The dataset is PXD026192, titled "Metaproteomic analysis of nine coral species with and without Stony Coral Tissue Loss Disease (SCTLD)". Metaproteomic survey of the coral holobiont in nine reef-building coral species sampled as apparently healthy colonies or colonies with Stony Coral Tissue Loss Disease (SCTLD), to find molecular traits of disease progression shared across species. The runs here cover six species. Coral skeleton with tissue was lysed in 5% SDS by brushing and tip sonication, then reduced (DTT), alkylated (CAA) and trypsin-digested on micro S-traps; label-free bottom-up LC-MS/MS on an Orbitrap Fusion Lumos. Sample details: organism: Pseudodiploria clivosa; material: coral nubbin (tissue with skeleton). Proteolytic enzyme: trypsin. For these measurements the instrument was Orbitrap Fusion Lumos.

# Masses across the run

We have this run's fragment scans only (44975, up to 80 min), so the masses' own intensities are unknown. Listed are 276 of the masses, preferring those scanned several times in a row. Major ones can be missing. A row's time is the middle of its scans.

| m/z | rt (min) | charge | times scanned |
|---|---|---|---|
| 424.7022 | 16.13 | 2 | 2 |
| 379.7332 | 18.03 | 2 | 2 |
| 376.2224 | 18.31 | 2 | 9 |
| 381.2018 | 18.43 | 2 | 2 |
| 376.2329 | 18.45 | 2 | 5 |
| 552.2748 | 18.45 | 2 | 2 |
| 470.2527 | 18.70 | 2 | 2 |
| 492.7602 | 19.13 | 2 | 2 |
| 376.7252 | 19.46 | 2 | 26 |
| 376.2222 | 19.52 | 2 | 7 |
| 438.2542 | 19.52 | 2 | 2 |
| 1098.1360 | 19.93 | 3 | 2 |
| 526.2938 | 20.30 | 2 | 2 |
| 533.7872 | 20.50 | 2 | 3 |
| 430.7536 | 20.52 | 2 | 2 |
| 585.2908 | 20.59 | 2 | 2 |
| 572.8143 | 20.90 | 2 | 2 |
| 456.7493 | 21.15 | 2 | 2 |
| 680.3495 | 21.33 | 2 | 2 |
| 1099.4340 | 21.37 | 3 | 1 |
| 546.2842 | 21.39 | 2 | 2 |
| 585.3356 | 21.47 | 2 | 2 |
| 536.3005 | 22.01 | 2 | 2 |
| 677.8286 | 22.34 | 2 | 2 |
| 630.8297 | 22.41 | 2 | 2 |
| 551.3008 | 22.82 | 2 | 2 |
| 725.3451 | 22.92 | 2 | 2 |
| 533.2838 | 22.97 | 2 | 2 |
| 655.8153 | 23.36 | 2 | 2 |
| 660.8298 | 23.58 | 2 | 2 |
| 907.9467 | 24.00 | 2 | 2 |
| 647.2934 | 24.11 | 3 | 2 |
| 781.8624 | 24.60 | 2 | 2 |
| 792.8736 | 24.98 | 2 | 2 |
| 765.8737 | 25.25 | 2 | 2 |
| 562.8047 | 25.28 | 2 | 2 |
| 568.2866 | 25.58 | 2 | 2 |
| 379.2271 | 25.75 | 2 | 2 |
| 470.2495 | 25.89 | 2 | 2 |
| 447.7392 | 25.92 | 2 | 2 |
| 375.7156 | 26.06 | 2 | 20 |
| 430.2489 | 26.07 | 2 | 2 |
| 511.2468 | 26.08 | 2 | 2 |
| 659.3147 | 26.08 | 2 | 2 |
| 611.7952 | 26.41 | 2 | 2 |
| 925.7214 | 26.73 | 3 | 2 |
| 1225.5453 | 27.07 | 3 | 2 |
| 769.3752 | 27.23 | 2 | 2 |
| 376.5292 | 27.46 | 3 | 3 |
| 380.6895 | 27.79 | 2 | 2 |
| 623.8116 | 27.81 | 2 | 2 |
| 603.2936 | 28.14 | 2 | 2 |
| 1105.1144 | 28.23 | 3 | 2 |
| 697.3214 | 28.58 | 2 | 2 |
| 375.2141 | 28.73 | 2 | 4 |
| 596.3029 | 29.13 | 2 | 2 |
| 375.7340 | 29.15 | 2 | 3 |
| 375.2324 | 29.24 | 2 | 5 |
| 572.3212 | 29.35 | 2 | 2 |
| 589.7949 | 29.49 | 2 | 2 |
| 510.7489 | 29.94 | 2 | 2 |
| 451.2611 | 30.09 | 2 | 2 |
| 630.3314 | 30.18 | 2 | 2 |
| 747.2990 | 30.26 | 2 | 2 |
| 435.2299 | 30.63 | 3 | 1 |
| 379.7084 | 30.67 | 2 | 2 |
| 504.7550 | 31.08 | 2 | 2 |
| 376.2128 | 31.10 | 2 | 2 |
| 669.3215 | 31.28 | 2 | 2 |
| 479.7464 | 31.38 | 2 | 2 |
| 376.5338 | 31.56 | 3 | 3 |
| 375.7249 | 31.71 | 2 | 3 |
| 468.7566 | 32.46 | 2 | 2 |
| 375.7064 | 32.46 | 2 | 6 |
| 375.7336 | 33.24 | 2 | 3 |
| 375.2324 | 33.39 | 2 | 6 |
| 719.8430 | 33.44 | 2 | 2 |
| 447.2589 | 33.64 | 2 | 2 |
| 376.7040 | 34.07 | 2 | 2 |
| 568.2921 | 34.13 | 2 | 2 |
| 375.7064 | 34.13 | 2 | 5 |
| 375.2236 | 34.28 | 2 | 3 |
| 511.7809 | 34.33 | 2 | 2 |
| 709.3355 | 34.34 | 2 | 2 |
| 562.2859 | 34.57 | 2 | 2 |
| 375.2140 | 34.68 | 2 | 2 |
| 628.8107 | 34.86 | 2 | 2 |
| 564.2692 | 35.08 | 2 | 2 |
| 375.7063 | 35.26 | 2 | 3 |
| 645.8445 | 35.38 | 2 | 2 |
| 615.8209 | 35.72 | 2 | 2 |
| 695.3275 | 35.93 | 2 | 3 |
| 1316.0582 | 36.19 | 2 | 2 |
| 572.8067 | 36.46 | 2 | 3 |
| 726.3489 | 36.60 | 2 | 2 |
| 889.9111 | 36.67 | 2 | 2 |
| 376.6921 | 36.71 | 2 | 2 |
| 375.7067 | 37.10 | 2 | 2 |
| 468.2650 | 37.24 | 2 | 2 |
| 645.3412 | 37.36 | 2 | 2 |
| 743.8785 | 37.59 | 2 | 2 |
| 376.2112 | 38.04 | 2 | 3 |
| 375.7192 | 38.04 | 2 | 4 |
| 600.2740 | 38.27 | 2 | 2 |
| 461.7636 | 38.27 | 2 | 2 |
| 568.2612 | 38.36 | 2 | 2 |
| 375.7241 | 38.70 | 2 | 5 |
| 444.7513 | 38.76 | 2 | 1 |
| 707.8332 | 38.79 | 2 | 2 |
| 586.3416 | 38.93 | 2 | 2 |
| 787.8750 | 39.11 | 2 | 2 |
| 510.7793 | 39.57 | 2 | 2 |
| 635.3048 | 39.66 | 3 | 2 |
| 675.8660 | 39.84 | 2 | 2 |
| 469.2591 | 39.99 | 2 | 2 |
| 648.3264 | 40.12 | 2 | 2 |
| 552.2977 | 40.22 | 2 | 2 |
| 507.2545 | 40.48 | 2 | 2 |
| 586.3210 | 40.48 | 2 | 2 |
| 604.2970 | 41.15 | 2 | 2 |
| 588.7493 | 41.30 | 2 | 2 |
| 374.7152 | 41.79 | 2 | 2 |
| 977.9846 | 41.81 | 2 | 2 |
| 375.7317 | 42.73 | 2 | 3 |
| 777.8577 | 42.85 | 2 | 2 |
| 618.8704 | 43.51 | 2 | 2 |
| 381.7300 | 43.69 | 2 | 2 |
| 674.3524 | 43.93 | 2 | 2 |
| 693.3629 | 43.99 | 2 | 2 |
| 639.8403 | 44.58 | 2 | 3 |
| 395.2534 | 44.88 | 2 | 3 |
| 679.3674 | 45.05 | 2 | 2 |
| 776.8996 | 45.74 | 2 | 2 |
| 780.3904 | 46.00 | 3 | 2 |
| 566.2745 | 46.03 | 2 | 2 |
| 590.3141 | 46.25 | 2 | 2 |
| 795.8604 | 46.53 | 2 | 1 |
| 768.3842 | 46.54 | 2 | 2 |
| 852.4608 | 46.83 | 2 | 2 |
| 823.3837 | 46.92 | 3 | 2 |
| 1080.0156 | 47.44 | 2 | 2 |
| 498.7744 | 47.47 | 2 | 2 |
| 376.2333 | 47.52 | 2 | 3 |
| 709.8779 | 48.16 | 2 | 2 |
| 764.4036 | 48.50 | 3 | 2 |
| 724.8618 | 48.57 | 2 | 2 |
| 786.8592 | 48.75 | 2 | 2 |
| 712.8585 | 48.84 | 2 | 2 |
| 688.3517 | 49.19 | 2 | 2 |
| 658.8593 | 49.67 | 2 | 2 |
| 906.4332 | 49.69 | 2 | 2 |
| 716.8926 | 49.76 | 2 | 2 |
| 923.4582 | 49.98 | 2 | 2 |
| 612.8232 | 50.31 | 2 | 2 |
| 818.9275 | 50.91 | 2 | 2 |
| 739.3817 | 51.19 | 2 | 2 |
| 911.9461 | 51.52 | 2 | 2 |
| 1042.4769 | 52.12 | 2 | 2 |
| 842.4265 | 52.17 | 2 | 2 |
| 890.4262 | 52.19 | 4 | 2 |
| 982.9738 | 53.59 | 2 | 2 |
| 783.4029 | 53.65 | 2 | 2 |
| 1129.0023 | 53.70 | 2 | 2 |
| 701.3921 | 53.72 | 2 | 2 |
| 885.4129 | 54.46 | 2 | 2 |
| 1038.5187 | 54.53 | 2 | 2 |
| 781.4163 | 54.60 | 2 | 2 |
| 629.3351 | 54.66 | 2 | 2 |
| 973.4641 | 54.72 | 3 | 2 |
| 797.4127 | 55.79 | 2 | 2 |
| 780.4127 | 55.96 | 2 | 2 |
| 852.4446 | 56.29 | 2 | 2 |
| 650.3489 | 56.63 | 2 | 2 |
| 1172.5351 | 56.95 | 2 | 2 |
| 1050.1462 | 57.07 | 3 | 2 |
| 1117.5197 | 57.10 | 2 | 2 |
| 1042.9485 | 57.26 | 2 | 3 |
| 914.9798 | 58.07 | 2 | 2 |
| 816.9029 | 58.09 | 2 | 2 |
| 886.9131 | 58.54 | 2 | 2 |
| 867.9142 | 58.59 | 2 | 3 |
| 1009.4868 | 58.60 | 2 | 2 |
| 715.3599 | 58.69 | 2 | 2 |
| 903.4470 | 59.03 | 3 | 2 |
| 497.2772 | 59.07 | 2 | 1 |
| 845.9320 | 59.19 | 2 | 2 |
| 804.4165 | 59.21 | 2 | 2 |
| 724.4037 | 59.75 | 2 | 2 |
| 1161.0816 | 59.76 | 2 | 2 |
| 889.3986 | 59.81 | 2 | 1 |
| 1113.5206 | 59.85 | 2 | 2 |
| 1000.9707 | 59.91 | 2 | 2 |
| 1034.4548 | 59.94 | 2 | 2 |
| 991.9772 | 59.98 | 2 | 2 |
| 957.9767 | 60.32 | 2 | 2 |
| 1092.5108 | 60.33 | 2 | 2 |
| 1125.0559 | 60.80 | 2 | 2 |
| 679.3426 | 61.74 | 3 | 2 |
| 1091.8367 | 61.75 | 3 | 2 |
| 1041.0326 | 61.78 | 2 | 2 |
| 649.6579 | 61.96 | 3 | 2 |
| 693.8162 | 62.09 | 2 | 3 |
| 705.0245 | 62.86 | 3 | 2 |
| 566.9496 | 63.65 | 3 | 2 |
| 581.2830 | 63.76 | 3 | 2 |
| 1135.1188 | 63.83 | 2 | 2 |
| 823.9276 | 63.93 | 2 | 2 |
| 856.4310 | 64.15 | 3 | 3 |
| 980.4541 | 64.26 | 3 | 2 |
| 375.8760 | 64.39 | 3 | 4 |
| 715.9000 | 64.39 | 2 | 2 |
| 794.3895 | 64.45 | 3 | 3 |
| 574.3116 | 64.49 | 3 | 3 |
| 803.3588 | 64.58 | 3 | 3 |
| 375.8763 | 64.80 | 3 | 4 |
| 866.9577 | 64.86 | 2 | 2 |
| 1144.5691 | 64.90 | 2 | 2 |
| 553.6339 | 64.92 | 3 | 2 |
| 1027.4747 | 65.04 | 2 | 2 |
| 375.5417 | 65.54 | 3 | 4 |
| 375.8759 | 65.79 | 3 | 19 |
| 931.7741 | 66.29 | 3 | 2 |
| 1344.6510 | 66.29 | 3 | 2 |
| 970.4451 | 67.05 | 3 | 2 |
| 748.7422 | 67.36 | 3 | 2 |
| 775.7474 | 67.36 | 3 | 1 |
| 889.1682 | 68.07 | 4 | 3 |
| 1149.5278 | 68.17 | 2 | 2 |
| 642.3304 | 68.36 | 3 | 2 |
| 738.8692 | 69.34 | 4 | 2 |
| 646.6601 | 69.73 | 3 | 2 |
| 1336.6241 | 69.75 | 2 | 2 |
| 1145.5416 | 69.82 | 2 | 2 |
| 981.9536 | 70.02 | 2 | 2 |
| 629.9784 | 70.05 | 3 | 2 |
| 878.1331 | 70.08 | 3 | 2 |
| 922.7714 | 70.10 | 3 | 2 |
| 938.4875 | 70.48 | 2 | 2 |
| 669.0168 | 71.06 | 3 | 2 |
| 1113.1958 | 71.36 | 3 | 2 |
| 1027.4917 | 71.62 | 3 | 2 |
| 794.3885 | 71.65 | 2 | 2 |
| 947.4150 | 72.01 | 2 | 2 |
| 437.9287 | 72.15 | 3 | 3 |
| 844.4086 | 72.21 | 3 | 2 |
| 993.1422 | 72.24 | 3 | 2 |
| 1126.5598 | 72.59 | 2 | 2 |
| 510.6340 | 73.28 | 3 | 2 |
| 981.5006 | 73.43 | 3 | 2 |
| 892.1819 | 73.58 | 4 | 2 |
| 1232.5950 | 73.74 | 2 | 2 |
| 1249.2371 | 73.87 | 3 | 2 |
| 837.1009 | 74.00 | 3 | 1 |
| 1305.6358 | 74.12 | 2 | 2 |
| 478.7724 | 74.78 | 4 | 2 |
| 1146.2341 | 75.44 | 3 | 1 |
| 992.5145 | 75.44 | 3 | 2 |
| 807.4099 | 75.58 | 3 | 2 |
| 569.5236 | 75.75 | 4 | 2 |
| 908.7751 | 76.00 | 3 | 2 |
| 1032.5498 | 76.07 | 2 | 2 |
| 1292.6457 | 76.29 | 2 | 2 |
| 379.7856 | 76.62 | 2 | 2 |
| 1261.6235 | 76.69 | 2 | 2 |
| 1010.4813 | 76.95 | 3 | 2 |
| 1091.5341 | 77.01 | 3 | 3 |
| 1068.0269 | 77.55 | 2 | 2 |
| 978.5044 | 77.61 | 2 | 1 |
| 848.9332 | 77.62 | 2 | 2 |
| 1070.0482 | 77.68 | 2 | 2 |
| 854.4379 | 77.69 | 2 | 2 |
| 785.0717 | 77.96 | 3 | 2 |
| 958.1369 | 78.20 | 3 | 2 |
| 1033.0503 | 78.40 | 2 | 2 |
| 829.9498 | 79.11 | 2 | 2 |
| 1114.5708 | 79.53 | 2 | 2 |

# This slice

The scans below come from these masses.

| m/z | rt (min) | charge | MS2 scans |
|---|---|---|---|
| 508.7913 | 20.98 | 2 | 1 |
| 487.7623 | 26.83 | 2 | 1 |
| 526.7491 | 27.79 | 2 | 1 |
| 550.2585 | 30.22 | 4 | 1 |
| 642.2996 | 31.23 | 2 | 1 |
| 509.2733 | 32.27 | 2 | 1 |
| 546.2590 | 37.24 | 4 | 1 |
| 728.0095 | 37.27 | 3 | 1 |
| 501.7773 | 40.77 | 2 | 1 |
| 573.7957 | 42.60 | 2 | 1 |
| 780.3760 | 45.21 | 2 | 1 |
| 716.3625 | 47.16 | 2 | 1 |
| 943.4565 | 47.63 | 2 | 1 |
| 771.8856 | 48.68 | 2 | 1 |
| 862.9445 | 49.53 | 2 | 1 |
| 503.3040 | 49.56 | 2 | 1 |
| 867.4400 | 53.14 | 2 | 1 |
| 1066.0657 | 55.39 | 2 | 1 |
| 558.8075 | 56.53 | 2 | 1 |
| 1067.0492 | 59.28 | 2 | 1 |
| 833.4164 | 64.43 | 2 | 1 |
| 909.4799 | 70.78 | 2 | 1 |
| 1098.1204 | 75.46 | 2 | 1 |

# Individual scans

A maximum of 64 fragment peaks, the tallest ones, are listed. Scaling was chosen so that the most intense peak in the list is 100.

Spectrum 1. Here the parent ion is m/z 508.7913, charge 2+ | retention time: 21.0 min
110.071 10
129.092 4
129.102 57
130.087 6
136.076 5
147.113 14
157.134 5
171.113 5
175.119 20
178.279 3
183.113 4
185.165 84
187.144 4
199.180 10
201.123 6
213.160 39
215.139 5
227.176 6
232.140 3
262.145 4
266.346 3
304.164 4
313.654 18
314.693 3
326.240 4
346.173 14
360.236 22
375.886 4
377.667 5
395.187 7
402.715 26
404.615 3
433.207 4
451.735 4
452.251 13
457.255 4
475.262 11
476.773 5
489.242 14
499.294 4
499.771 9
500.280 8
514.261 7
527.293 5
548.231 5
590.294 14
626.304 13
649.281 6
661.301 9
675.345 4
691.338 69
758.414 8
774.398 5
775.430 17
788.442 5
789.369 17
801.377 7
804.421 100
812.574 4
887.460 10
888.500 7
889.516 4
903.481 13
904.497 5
Matched peaks:
175.119	y1
185.165	a2
187.144	int. IT-CO
213.160	b2
215.139	int. IT
232.140	y2
326.240	b3
346.173	y6^2
360.236	y3
402.715	y7^2
452.251	y8^2
457.255	y4-H2O
475.262	y4
500.280	prec-NH3^2
590.294	y5
691.338	y6
804.421	y7
903.481	y8
Ranking:
1. IVITN(deam)DKGR	0.99

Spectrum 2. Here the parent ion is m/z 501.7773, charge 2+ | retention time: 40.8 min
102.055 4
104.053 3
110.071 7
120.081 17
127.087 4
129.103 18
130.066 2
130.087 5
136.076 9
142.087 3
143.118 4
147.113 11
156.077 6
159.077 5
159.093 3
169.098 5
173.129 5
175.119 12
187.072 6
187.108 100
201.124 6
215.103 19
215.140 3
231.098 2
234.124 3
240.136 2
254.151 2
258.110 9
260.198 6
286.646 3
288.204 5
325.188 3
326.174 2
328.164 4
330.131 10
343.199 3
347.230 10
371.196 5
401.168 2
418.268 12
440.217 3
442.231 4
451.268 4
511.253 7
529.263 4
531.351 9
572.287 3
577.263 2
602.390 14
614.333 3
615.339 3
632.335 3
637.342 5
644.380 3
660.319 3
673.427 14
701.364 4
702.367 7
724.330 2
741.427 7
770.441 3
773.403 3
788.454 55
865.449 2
Matched peaks:
129.103	y1-H2O
130.087	y1-NH3
147.113	y1
159.077	int. AS
173.129	int. SI-CO
187.072	int. N(deam)A
187.108	a2
201.124	int. SI
215.103	b2
258.110	int. N(deam)AA
260.198	y2
330.131	b3
343.199	int. AIAS
347.230	y3
371.196	int. N(deam)AAI
401.168	b4
418.268	y4
531.351	y5
602.390	y6
673.427	y7
770.441	y8-H2O
788.454	y8
Ranking:
1. DVN(deam)AAIASIK	0.99

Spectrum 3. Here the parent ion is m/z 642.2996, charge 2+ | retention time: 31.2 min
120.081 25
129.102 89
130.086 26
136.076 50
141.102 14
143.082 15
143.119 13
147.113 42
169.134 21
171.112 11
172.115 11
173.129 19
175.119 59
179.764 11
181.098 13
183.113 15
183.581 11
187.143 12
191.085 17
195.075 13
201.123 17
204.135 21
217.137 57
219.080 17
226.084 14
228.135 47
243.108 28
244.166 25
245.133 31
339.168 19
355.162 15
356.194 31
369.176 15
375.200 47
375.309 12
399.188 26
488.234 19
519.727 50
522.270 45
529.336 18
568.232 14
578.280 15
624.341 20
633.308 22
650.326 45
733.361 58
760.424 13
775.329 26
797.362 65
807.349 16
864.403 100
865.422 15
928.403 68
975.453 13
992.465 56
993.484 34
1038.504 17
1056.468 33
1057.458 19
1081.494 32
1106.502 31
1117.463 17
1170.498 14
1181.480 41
Matched peaks:
120.081	F immonium
175.119	y1
228.135	b2
339.168	b3-NH3
356.194	b3
375.200	y3
399.188	y6^2
519.727	y8-H2O^2
522.270	y4
633.308	y5-NH3
650.326	y5
733.361	y6-CH4SO
797.362	y6
864.403	y7-CH4SO
928.403	y7
992.465	y8-CH4SO
1056.468	y8
1106.502	y9-CH4SO
1170.498	y9
Ranking:
1. INQMM(ox)QFAER	0.98

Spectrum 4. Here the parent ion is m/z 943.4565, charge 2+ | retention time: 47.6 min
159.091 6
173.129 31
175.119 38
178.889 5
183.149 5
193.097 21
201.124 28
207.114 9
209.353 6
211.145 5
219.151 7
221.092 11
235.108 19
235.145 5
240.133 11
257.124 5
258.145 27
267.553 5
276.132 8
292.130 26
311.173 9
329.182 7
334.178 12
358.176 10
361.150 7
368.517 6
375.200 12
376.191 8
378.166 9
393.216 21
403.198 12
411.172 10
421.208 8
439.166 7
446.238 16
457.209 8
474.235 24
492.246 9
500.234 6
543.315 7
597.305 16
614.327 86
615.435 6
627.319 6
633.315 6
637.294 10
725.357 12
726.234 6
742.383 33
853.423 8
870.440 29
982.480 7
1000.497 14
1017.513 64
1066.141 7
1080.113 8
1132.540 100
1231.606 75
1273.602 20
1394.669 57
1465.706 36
Matched peaks:
173.129	a2
175.119	y1
193.097	int. GY-CO
201.124	b2
207.114	int. YA-CO
221.092	int. GY
235.108	int. YA
240.133	b3-H2O
257.124	int. QQ
258.145	b3
276.132	int. FQ
292.130	int. GYA
311.173	int. PAAA
334.178	int. LGY
358.176	y3-NH3
375.200	y3
378.166	int. YVN(deam)
393.216	a4
403.198	b4-H2O
421.208	b4
446.238	y4
474.235	b5-H2O
492.246	b5
597.305	y6-NH3
614.327	y6
637.294	b6-H2O
725.357	y7-NH3
742.383	y7
853.423	y8-NH3
870.440	y8
1017.513	y9
1132.540	y10
1231.606	y11
1394.669	y12
1465.706	y13
Ranking:
1. SLGYAYVN(deam)FQQPAAAER	0.99

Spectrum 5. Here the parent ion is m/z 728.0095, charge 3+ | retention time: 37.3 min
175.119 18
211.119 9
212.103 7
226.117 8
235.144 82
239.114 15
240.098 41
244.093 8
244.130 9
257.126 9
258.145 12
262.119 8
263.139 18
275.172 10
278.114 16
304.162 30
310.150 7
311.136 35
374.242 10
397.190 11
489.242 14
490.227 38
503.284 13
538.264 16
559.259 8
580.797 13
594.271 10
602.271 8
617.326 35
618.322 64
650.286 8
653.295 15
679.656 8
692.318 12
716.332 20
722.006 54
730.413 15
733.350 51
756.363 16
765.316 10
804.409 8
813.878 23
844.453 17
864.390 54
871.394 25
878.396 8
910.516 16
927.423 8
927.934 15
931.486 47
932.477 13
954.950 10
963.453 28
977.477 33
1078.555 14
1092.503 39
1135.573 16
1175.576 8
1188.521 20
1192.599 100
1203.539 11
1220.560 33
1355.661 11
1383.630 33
Matched peaks:
175.119	y1
239.114	b2-H2O
240.098	b2-NH3
244.093	int. QD
244.130	int. DK
257.126	b2
304.162	y2
310.150	b3-H2O
311.136	b3-NH3
489.242	y8^2
490.227	y4
538.264	b5-H2O
594.271	b10-H2O^2
602.271	y10-NH3^2
618.322	y5
653.295	b6-H2O
692.318	y11^2
722.006	prec-H2O^3
733.350	y6
756.363	y12^2
813.878	y13^2
864.390	y7
871.394	y14^2
927.934	y15^2
963.453	y16^2
977.477	y8
1092.503	y9
1188.521	b10-NH3
1203.539	y10-NH3
1220.560	y10
1383.630	y11
Ranking:
1. QQALDDKYQDLMDKGEER	0.99

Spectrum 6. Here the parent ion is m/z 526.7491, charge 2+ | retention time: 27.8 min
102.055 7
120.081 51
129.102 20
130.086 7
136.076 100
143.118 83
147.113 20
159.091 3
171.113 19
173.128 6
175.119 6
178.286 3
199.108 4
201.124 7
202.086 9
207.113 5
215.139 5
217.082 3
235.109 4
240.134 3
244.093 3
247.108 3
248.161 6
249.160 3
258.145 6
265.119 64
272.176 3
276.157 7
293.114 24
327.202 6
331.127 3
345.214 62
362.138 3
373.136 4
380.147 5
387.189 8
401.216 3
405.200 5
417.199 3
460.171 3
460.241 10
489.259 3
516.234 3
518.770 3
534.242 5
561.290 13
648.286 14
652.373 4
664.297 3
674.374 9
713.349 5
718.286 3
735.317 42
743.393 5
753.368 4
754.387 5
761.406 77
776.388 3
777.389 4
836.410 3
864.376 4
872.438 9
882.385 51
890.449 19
Matched peaks:
102.055	E immonium
120.081	F immonium
129.102	y1-H2O
130.086	y1-NH3
143.118	a2
147.113	y1
171.113	b2
258.145	y2-H2O
276.157	y2
331.127	int. SNE
373.136	int. NEE
387.189	y3-H2O
405.200	y3
460.171	int. SNEE
516.234	y4-H2O
534.242	y4
718.286	y6-NH3
735.317	y6
864.376	y7-H2O
882.385	y7
Ranking:
1. GIFSNEEEK	0.99

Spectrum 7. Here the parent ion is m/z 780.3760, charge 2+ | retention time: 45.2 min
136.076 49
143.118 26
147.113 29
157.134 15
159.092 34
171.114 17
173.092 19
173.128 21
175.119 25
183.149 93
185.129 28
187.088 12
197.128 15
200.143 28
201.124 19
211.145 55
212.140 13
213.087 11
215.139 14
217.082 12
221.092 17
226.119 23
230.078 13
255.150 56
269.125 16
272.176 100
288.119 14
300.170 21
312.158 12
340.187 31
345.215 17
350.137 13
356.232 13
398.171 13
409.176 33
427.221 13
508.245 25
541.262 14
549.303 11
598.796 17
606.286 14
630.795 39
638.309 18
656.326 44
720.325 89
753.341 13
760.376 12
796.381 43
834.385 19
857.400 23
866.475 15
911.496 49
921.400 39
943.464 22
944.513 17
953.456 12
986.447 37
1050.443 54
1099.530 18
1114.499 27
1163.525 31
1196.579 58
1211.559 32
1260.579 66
Matched peaks:
147.113	y1
159.092	W immonium
272.176	a2
300.170	b2
312.158	int. PDV
340.187	int. PLE
409.176	y3
427.221	int. PLES
508.245	y4
541.262	int. PLESN
598.796	y11-CH4SO^2
630.795	y11^2
656.326	y6-CH4SO
720.325	y6
857.400	y8-CH4SO
921.400	y8
986.447	y9-CH4SO
1050.443	y9
1099.530	y10-CH4SO
1163.525	y10
1196.579	y11-CH4SO
1260.579	y11
Ranking:
1. WLPLESNPDVM(ox)N(deam)K	0.99

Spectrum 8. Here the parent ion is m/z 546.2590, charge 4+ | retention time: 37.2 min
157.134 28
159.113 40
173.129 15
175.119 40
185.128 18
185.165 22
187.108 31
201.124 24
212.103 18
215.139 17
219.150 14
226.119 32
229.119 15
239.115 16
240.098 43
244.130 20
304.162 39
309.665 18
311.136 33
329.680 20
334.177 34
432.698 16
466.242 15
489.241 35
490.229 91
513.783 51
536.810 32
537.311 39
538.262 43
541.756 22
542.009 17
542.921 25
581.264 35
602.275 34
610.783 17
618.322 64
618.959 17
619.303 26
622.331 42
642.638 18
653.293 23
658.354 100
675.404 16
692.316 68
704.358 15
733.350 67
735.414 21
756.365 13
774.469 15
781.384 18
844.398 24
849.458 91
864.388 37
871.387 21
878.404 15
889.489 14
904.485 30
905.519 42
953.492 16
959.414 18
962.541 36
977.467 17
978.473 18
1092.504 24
Same neutral mass as scan 5, in a different charge state and at about the same time. Recurring here: scan 5's y6, y7, y8, y8^2, y9, y11^2, y12^2 and y14^2.
Matched peaks:
157.134	int. AL-CO
175.119	y1
185.128	int. AL
201.124	int. LD-CO
229.119	int. LD
239.115	b2-H2O
240.098	b2-NH3
244.130	int. DK
304.162	y2
309.665	y5^2
311.136	b3-NH3
432.698	y7^2
489.241	y8^2
490.229	y4
538.262	b5-H2O
541.756	prec-H2O^4
542.009	prec-H2O^4 M+1
542.921	y13^3
581.264	y14^3
602.275	y10-NH3^2
610.783	y10^2
618.322	y5
618.959	y15^3
642.638	y16^3
653.293	b6-H2O
692.316	y11^2
733.350	y6
756.365	y12^2
781.384	b7-H2O
864.388	y7
871.387	y14^2
977.467	y8
978.473	y8 M+1
1092.504	y9
Ranking:
1. QQALDDKYQDLMDKGEER	0.99

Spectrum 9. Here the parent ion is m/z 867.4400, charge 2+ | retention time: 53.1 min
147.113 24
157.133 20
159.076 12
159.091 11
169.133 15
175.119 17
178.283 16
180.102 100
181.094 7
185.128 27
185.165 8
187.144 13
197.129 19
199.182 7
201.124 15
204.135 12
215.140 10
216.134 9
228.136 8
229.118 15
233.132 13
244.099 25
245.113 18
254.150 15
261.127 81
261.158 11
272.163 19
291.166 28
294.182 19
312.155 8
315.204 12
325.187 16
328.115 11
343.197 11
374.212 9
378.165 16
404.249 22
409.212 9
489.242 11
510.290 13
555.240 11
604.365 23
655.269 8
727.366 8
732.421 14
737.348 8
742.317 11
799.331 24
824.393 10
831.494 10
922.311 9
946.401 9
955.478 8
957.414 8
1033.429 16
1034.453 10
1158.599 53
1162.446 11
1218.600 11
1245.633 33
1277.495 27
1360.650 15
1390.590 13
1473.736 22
Matched peaks:
147.113	y1
197.129	b2-CH4SO
204.135	y2
233.132	a2
261.127	b2
291.166	y3
328.115	int. PDD
374.212	b3
404.249	y4
489.242	b4
555.240	int. PDDVQ
604.365	y6
732.421	y7
831.494	y8
1158.599	y11
1245.633	y12
1360.650	y13
1473.736	y14
Ranking:
1. IM(ox)LN(deam)SPDDVQSIISGK	0.99

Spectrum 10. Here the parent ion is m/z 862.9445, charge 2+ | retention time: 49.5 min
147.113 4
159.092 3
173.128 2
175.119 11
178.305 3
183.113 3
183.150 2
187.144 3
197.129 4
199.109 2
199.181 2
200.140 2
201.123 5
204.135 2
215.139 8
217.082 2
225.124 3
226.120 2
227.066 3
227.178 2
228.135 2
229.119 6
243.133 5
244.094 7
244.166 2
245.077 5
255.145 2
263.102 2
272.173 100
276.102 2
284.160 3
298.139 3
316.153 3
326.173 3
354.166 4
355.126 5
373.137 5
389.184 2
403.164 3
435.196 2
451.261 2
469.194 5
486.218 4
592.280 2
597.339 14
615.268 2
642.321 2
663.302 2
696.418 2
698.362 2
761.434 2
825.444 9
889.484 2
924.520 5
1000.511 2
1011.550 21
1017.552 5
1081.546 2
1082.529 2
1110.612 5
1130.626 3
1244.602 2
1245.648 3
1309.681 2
Matched peaks:
175.119	y1
197.129	int. VP
200.140	int. QV-CO
201.123	int. VE-CO
215.139	a2
217.082	int. ED-CO
225.124	b2-H2O
227.066	int. ED-H2O
228.135	int. QV
229.119	int. VE
243.133	b2
244.094	int. DQ
245.077	int. ED
255.145	y2-NH3
272.173	y2
298.139	int. SVE-H2O
316.153	int. SVE
326.173	int. EVP
354.166	b3-H2O
355.126	int. EDQ-H2O
373.137	int. EDQ
469.194	b4-H2O
486.218	int. LEDQ
597.339	y5
615.268	b5
825.444	y7
924.520	y8
1011.550	y9
1110.612	y10
Ranking:
1. ELEDQVSVEVPIDPR	0.99

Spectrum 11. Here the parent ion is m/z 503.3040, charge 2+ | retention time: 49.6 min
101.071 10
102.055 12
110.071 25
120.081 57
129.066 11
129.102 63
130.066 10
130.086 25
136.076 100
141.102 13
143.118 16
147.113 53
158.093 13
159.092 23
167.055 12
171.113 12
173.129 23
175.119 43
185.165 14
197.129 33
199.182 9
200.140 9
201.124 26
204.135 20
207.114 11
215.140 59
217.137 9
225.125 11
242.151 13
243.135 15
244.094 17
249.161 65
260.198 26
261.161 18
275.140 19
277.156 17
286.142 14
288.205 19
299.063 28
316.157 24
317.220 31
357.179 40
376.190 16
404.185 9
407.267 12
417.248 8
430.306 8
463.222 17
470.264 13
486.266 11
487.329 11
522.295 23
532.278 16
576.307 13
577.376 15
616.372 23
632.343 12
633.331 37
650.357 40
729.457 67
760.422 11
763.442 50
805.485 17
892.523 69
Matched peaks:
120.081	F immonium
129.102	y1-H2O
130.086	y1-NH3
147.113	y1
173.129	a2
201.124	b2
204.135	y2
316.157	b3
317.220	y3
376.190	int. N(deam)IF
430.306	y4
463.222	int. SN(deam)IF
576.307	b5
577.376	y5
805.485	y7
892.523	y8
Ranking:
1. ISN(deam)IFIIGK	0.95
Apparently also in the isolation window: IYIENLIK/2 at m/z 503.30, with y2 260.198, b2 277.156, y4 487.329, y5 616.372, b5 633.331, y6 729.457

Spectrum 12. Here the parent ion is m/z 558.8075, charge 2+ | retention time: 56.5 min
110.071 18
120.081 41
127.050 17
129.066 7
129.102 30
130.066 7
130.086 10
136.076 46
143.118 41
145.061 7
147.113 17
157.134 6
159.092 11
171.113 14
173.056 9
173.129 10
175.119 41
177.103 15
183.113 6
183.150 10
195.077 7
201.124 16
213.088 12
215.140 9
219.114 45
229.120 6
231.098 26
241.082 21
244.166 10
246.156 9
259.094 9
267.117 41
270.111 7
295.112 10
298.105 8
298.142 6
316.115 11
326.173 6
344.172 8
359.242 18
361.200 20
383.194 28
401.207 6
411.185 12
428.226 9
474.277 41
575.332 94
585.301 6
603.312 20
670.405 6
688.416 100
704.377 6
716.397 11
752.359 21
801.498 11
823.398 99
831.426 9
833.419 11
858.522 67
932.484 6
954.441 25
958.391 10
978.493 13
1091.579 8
Matched peaks:
159.092	W immonium
175.119	y1
231.098	a2
241.082	b2-H2O
259.094	b2
298.105	b3-H2O
316.115	b3
344.172	y2-NH3
361.200	y2
411.185	b4-H2O
575.332	y4
670.405	y5-H2O
688.416	y5
801.498	y6
858.522	y7
Ranking:
1. EEGILTLWR	0.99

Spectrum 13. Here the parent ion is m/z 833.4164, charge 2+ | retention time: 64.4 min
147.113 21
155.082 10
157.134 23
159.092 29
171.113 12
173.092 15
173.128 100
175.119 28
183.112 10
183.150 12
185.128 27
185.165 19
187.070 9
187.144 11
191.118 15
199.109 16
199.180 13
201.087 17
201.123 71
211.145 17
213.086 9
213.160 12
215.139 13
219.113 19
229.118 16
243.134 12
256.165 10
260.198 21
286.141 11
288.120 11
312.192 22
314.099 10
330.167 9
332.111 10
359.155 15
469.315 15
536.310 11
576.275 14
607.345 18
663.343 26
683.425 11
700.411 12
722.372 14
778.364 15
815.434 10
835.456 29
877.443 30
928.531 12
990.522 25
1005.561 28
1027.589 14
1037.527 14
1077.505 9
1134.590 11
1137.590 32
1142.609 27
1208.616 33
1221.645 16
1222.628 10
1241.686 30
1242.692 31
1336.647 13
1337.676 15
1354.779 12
Matched peaks:
147.113	y1
173.128	a2
183.112	b2-H2O
201.123	b2
260.198	y2
314.099	int. EDS-H2O
330.167	b3
332.111	int. EDS
536.310	y4
607.345	y5
722.372	y6
835.456	y7
1005.561	y9
1134.590	y10
1221.645	y11
1336.647	y12
Ranking:
1. SLEDSEGILN(deam)AFEIK	0.99

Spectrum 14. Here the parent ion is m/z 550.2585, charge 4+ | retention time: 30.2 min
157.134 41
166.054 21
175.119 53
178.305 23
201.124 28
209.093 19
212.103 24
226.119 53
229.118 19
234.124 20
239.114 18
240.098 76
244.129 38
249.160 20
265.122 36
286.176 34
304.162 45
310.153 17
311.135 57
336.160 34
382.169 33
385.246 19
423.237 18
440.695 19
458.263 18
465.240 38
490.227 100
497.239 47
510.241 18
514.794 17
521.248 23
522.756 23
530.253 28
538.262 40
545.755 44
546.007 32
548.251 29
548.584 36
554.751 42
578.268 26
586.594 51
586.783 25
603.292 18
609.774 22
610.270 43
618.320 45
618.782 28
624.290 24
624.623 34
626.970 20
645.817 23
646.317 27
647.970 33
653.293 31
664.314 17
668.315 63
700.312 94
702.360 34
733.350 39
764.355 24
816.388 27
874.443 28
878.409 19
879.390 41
Against scan 8, the neutral mass is about 16.00 Da heavier. Shared peaks include that scan's y1, y2, y4, y5 and y6. Moved by the same mass, divided by the ion's charge: scan 8's y7^2 to 440.695, y8^2 to 497.239, y10^2 to 618.782, y11^2 to 700.312, y12^2 to 764.355.
Matched peaks:
175.119	y1
201.124	int. LD-CO
229.118	int. LD
239.114	b2-H2O
240.098	b2-NH3
244.129	int. DK
304.162	y2
310.153	b3-H2O
311.135	b3-NH3
423.237	b4-H2O
440.695	y7^2
465.240	y8-CH4SO^2
490.227	y4
497.239	y8^2
522.756	y9-CH4SO^2
538.262	b5-H2O
548.251	y13^3
548.584	y13^3 M+1
554.751	y9^2
586.594	y14^3
586.783	y10-CH4SO^2
609.774	y10-H2O^2
610.270	y10-NH3^2
618.320	y5
618.782	y10^2
624.290	y15^3
624.623	y15^3 M+1
647.970	y16^3
653.293	b6-H2O
668.315	y11-CH4SO^2
700.312	y11^2
733.350	y6
764.355	y12^2
816.388	y7-CH4SO
879.390	y14^2
Ranking:
1. QQALDDKYQDLM(ox)DKGEER	0.99

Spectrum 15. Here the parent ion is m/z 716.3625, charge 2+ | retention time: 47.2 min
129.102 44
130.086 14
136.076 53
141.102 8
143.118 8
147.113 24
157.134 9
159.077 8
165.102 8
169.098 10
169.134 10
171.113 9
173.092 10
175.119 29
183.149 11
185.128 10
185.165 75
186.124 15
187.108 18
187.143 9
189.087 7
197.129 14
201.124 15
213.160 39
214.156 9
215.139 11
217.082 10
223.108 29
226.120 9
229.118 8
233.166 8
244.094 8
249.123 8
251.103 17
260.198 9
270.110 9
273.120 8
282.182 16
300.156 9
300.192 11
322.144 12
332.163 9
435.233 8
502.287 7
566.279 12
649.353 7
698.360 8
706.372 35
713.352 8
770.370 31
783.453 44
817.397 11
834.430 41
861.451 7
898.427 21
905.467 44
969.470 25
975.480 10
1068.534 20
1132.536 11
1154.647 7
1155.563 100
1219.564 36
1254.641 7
Matched peaks:
136.076	Y immonium
175.119	y1
185.165	a2
213.160	b2
282.182	b3-H2O
300.192	b3
566.279	y4
649.353	y5-CH4SO
706.372	y6-CH4SO
713.352	y5
770.370	y6
834.430	y7-CH4SO
898.427	y7
905.467	y8-CH4SO
969.470	y8
1068.534	y9-CH4SO
1132.536	y9
1155.563	y10-CH4SO
1219.564	y10
1254.641	y11-CH4SO
Ranking:
1. IVSYAQGFMLM(ox)R	0.85
2. IVSYAQGFM(ox)LMR	0.15

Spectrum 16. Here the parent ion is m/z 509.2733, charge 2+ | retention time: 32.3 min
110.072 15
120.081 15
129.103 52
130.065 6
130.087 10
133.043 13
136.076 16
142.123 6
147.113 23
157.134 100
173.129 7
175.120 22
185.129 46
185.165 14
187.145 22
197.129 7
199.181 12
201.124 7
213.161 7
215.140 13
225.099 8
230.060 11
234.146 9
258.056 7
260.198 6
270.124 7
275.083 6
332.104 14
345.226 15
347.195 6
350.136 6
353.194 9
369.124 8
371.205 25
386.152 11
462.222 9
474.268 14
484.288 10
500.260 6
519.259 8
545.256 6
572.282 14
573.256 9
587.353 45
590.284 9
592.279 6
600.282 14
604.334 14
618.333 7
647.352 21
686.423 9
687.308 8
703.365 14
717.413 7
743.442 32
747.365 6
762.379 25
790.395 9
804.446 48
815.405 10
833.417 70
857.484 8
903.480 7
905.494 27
Matched peaks:
110.072	H immonium
129.103	y1-H2O
130.087	y1-NH3
136.076	Y immonium
147.113	y1
157.134	a2
185.129	b2
234.146	y2
350.136	int. ADY
353.194	y3-H2O
371.205	y3
484.288	y4
762.379	y6
815.405	y7-H2O
833.417	y7
Ranking:
1. ALADYIHSK	0.99

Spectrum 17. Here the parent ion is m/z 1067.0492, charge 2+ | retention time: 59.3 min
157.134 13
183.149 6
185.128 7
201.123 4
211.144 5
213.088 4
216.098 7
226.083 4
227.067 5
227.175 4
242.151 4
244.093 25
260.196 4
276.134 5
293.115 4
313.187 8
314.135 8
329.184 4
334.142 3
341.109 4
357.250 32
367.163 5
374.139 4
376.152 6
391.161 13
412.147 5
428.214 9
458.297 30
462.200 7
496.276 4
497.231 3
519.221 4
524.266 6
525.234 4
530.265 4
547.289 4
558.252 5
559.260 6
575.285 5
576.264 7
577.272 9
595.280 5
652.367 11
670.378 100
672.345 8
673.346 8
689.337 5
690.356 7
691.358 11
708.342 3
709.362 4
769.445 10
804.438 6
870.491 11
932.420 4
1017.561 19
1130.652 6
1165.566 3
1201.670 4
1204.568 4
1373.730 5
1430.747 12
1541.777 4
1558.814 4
Matched peaks:
157.134	a2
183.149	int. PI-CO
185.128	b2
201.123	int. TV
211.144	int. PI
213.088	int. PN(deam)
216.098	int. QN(deam)-CO
242.151	int. LQ
244.093	int. QN(deam)
260.196	y2
313.187	b3
314.135	int. PN(deam)T
334.142	int. FEG
357.250	y3
391.161	int. QN(deam)F
428.214	b4
458.297	y4
547.289	a5
558.252	b5-NH3
575.285	b5
652.367	y6-H2O
670.378	y6
769.445	y7
870.491	y8
1017.561	y9
1130.652	y10
1541.777	y15-NH3
1558.814	y15
Ranking:
1. ALQN(deam)FEGGNAIFTVPN(deam)TPIK	0.70
2. ALQNFEGGN(deam)AIFTVPN(deam)TPIK	0.25

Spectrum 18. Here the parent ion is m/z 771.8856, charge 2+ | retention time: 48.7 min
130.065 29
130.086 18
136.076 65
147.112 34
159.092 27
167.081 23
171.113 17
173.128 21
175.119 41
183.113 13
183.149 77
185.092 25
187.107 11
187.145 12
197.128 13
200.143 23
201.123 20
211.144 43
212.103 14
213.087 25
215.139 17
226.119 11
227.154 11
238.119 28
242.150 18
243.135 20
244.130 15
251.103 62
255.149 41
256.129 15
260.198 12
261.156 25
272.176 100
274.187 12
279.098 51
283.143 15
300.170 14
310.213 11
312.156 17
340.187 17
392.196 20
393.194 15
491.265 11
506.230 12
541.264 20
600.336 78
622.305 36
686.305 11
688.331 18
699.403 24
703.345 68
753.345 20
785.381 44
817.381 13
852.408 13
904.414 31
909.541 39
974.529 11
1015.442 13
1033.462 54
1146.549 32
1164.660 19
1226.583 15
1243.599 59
Compared with scan 7, this peptide measures about 16.98 Da lighter. Recurring here: that scan's b2 and y1. Moved by the same mass: scan 7's y3 to 392.196, y4 to 491.265, y6 to 703.345, y8 to 904.414, y9 to 1033.462.
Matched peaks:
130.086	y1-NH3
147.112	y1
159.092	W immonium
244.130	y2-NH3
261.156	y2
272.176	a2
300.170	b2
312.156	int. PDV
340.187	int. PLE
392.196	y3
491.265	y4
541.264	int. PLESN
622.305	y11^2
703.345	y6
817.381	y7
904.414	y8
1015.442	y9-H2O
1033.462	y9
1146.549	y10
1226.583	y11-NH3
1243.599	y11
Ranking:
1. WLPLESNPDVMNK	0.99

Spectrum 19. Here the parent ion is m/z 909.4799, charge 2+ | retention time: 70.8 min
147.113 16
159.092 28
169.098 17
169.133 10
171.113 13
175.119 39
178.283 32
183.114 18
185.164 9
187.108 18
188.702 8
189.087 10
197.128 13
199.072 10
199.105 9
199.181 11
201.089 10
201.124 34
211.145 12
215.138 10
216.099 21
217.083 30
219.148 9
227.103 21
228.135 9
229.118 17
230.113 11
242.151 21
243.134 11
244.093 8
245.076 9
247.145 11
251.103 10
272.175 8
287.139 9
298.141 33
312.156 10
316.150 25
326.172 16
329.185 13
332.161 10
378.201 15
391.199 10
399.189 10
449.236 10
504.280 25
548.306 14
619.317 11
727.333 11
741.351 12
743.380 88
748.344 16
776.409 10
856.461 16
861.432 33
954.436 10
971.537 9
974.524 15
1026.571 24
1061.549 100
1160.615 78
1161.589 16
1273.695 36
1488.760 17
Matched peaks:
175.119	y1
183.114	b2-H2O
201.124	b2
287.139	y2-NH3
298.141	int. EVS-H2O
312.156	b3-H2O
316.150	int. EVS
329.185	int. SQL
391.199	y3
399.189	b4-H2O
619.317	y5
748.344	y6
861.432	y7
974.524	y8
1061.549	y9
1160.615	y10
1273.695	y11
Ranking:
1. LSESQLVSLLQ(deam)EVSER	0.98

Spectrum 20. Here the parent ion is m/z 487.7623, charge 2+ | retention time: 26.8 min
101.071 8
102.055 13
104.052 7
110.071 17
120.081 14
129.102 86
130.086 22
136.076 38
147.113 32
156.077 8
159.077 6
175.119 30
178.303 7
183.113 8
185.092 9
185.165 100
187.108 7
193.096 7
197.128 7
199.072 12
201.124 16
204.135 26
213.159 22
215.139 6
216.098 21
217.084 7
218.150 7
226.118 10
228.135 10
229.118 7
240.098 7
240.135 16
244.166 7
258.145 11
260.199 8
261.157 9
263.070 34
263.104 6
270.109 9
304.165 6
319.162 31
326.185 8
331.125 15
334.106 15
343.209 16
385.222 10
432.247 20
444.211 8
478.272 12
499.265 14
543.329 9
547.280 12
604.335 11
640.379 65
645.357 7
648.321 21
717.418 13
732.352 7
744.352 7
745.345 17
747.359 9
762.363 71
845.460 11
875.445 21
Matched peaks:
129.102	y1-H2O
130.086	y1-NH3
147.113	y1
185.165	a2
187.108	y2-NH3
204.135	y2
213.159	b2
319.162	y3
331.125	int. NTN(deam)
432.247	y4
444.211	int. LNTN(deam)
547.280	y5
648.321	y6
744.352	y7-H2O
745.345	y7-NH3
762.363	y7
875.445	y8
Ranking:
1. VLNTN(deam)IDGK	0.98

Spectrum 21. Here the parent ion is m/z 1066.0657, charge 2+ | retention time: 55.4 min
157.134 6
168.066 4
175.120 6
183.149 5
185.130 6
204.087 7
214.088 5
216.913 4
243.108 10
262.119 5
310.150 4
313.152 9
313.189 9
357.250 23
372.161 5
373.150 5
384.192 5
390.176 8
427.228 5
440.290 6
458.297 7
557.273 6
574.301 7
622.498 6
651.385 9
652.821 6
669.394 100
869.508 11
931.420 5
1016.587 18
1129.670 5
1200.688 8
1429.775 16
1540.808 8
Matched peaks:
157.134	a2
185.130	b2
243.108	int. QN
262.119	int. NF
313.152	int. PNT
313.189	b3
357.250	y3
390.176	int. QNF
427.228	b4
440.290	y4-H2O
458.297	y4
557.273	b5-NH3
574.301	b5
651.385	y6-H2O
669.394	y6
869.508	y8
931.420	b9
1016.587	y9
1129.670	y10
1200.688	y11
1540.808	y15-NH3
Ranking:
1. ALQNFEGGNAIFTVPNTPIK	0.99

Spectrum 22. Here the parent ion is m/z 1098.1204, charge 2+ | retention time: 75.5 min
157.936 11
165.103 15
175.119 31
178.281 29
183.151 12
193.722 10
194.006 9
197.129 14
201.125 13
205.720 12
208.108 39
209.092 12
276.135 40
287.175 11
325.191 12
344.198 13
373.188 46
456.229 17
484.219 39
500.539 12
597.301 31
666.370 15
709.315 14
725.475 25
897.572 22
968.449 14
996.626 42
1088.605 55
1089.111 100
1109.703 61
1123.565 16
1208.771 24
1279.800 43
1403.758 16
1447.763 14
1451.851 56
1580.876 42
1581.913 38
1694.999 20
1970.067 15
Matched peaks:
175.119	y1
208.108	b2-H2O
209.092	b2-NH3
373.188	b3
484.219	b4-H2O
597.301	b5-H2O
725.475	y6
996.626	y9
1089.111	prec-H2O^2
1109.703	y10
1208.771	y11
1279.800	y12
1451.851	y14
1580.876	y15
1970.067	y18
Ranking:
1. QPFEIEGDAVIVATPINILR	0.90

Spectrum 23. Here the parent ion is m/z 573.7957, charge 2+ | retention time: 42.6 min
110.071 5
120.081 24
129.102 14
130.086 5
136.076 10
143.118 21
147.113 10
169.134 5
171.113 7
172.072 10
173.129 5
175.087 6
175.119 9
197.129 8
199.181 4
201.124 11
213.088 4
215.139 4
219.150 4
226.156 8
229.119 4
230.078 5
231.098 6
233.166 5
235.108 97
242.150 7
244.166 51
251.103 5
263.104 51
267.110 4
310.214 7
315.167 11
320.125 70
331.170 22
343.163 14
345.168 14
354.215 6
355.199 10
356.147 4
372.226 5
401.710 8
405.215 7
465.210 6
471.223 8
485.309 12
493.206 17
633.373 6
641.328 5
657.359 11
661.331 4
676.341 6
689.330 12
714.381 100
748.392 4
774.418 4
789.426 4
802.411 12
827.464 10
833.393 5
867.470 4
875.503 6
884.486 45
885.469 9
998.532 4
Matched peaks:
120.081	F immonium
129.102	y1-H2O
130.086	y1-NH3
143.118	int. GI-CO
147.113	y1
171.113	int. GI
201.124	int. DI-CO
226.156	y2-H2O
229.119	int. DI
230.078	int. GGD
235.108	a2
242.150	int. IQ
244.166	y2
263.104	b2
320.125	b3
343.163	int. IGGD
354.215	y3-H2O
355.199	y3-NH3
372.226	y3
485.309	y4
657.359	y6
714.381	y7
827.464	y8
884.486	y9
Ranking:
1. N(deam)FGIGGDIQPK	0.98

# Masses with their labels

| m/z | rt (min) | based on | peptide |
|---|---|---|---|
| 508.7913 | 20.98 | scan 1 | IVITN(deam)DKGR |
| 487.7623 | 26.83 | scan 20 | VLNTN(deam)IDGK |
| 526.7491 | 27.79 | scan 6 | GIFSNEEEK |
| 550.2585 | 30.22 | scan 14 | QQALDDKYQDLM(ox)DKGEER |
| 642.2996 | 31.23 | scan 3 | INQMM(ox)QFAER |
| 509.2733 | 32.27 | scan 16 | ALADYIHSK |
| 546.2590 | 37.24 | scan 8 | QQALDDKYQDLMDKGEER |
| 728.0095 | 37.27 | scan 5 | QQALDDKYQDLMDKGEER |
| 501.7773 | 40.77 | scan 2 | DVN(deam)AAIASIK |
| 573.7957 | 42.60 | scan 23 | N(deam)FGIGGDIQPK |
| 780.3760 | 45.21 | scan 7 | WLPLESNPDVM(ox)N(deam)K |
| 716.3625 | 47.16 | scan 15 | IVSYAQGFMLM(ox)R (site uncertain) |
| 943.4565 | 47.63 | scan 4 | SLGYAYVN(deam)FQQPAAAER |
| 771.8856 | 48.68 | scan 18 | WLPLESNPDVMNK |
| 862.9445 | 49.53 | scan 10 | ELEDQVSVEVPIDPR |
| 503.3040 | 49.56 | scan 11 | ISN(deam)IFIIGK |
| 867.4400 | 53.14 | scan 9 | IM(ox)LN(deam)SPDDVQSIISGK |
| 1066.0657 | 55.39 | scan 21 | ALQNFEGGNAIFTVPNTPIK |
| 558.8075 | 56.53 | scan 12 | EEGILTLWR |
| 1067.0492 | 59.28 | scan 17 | ALQN(deam)FEGGNAIFTVPN(deam)TPIK (site uncertain) |
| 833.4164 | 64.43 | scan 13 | SLEDSEGILN(deam)AFEIK |
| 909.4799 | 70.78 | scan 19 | LSESQLVSLLQ(deam)EVSER |
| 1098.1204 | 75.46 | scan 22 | QPFEIEGDAVIVATPINILR |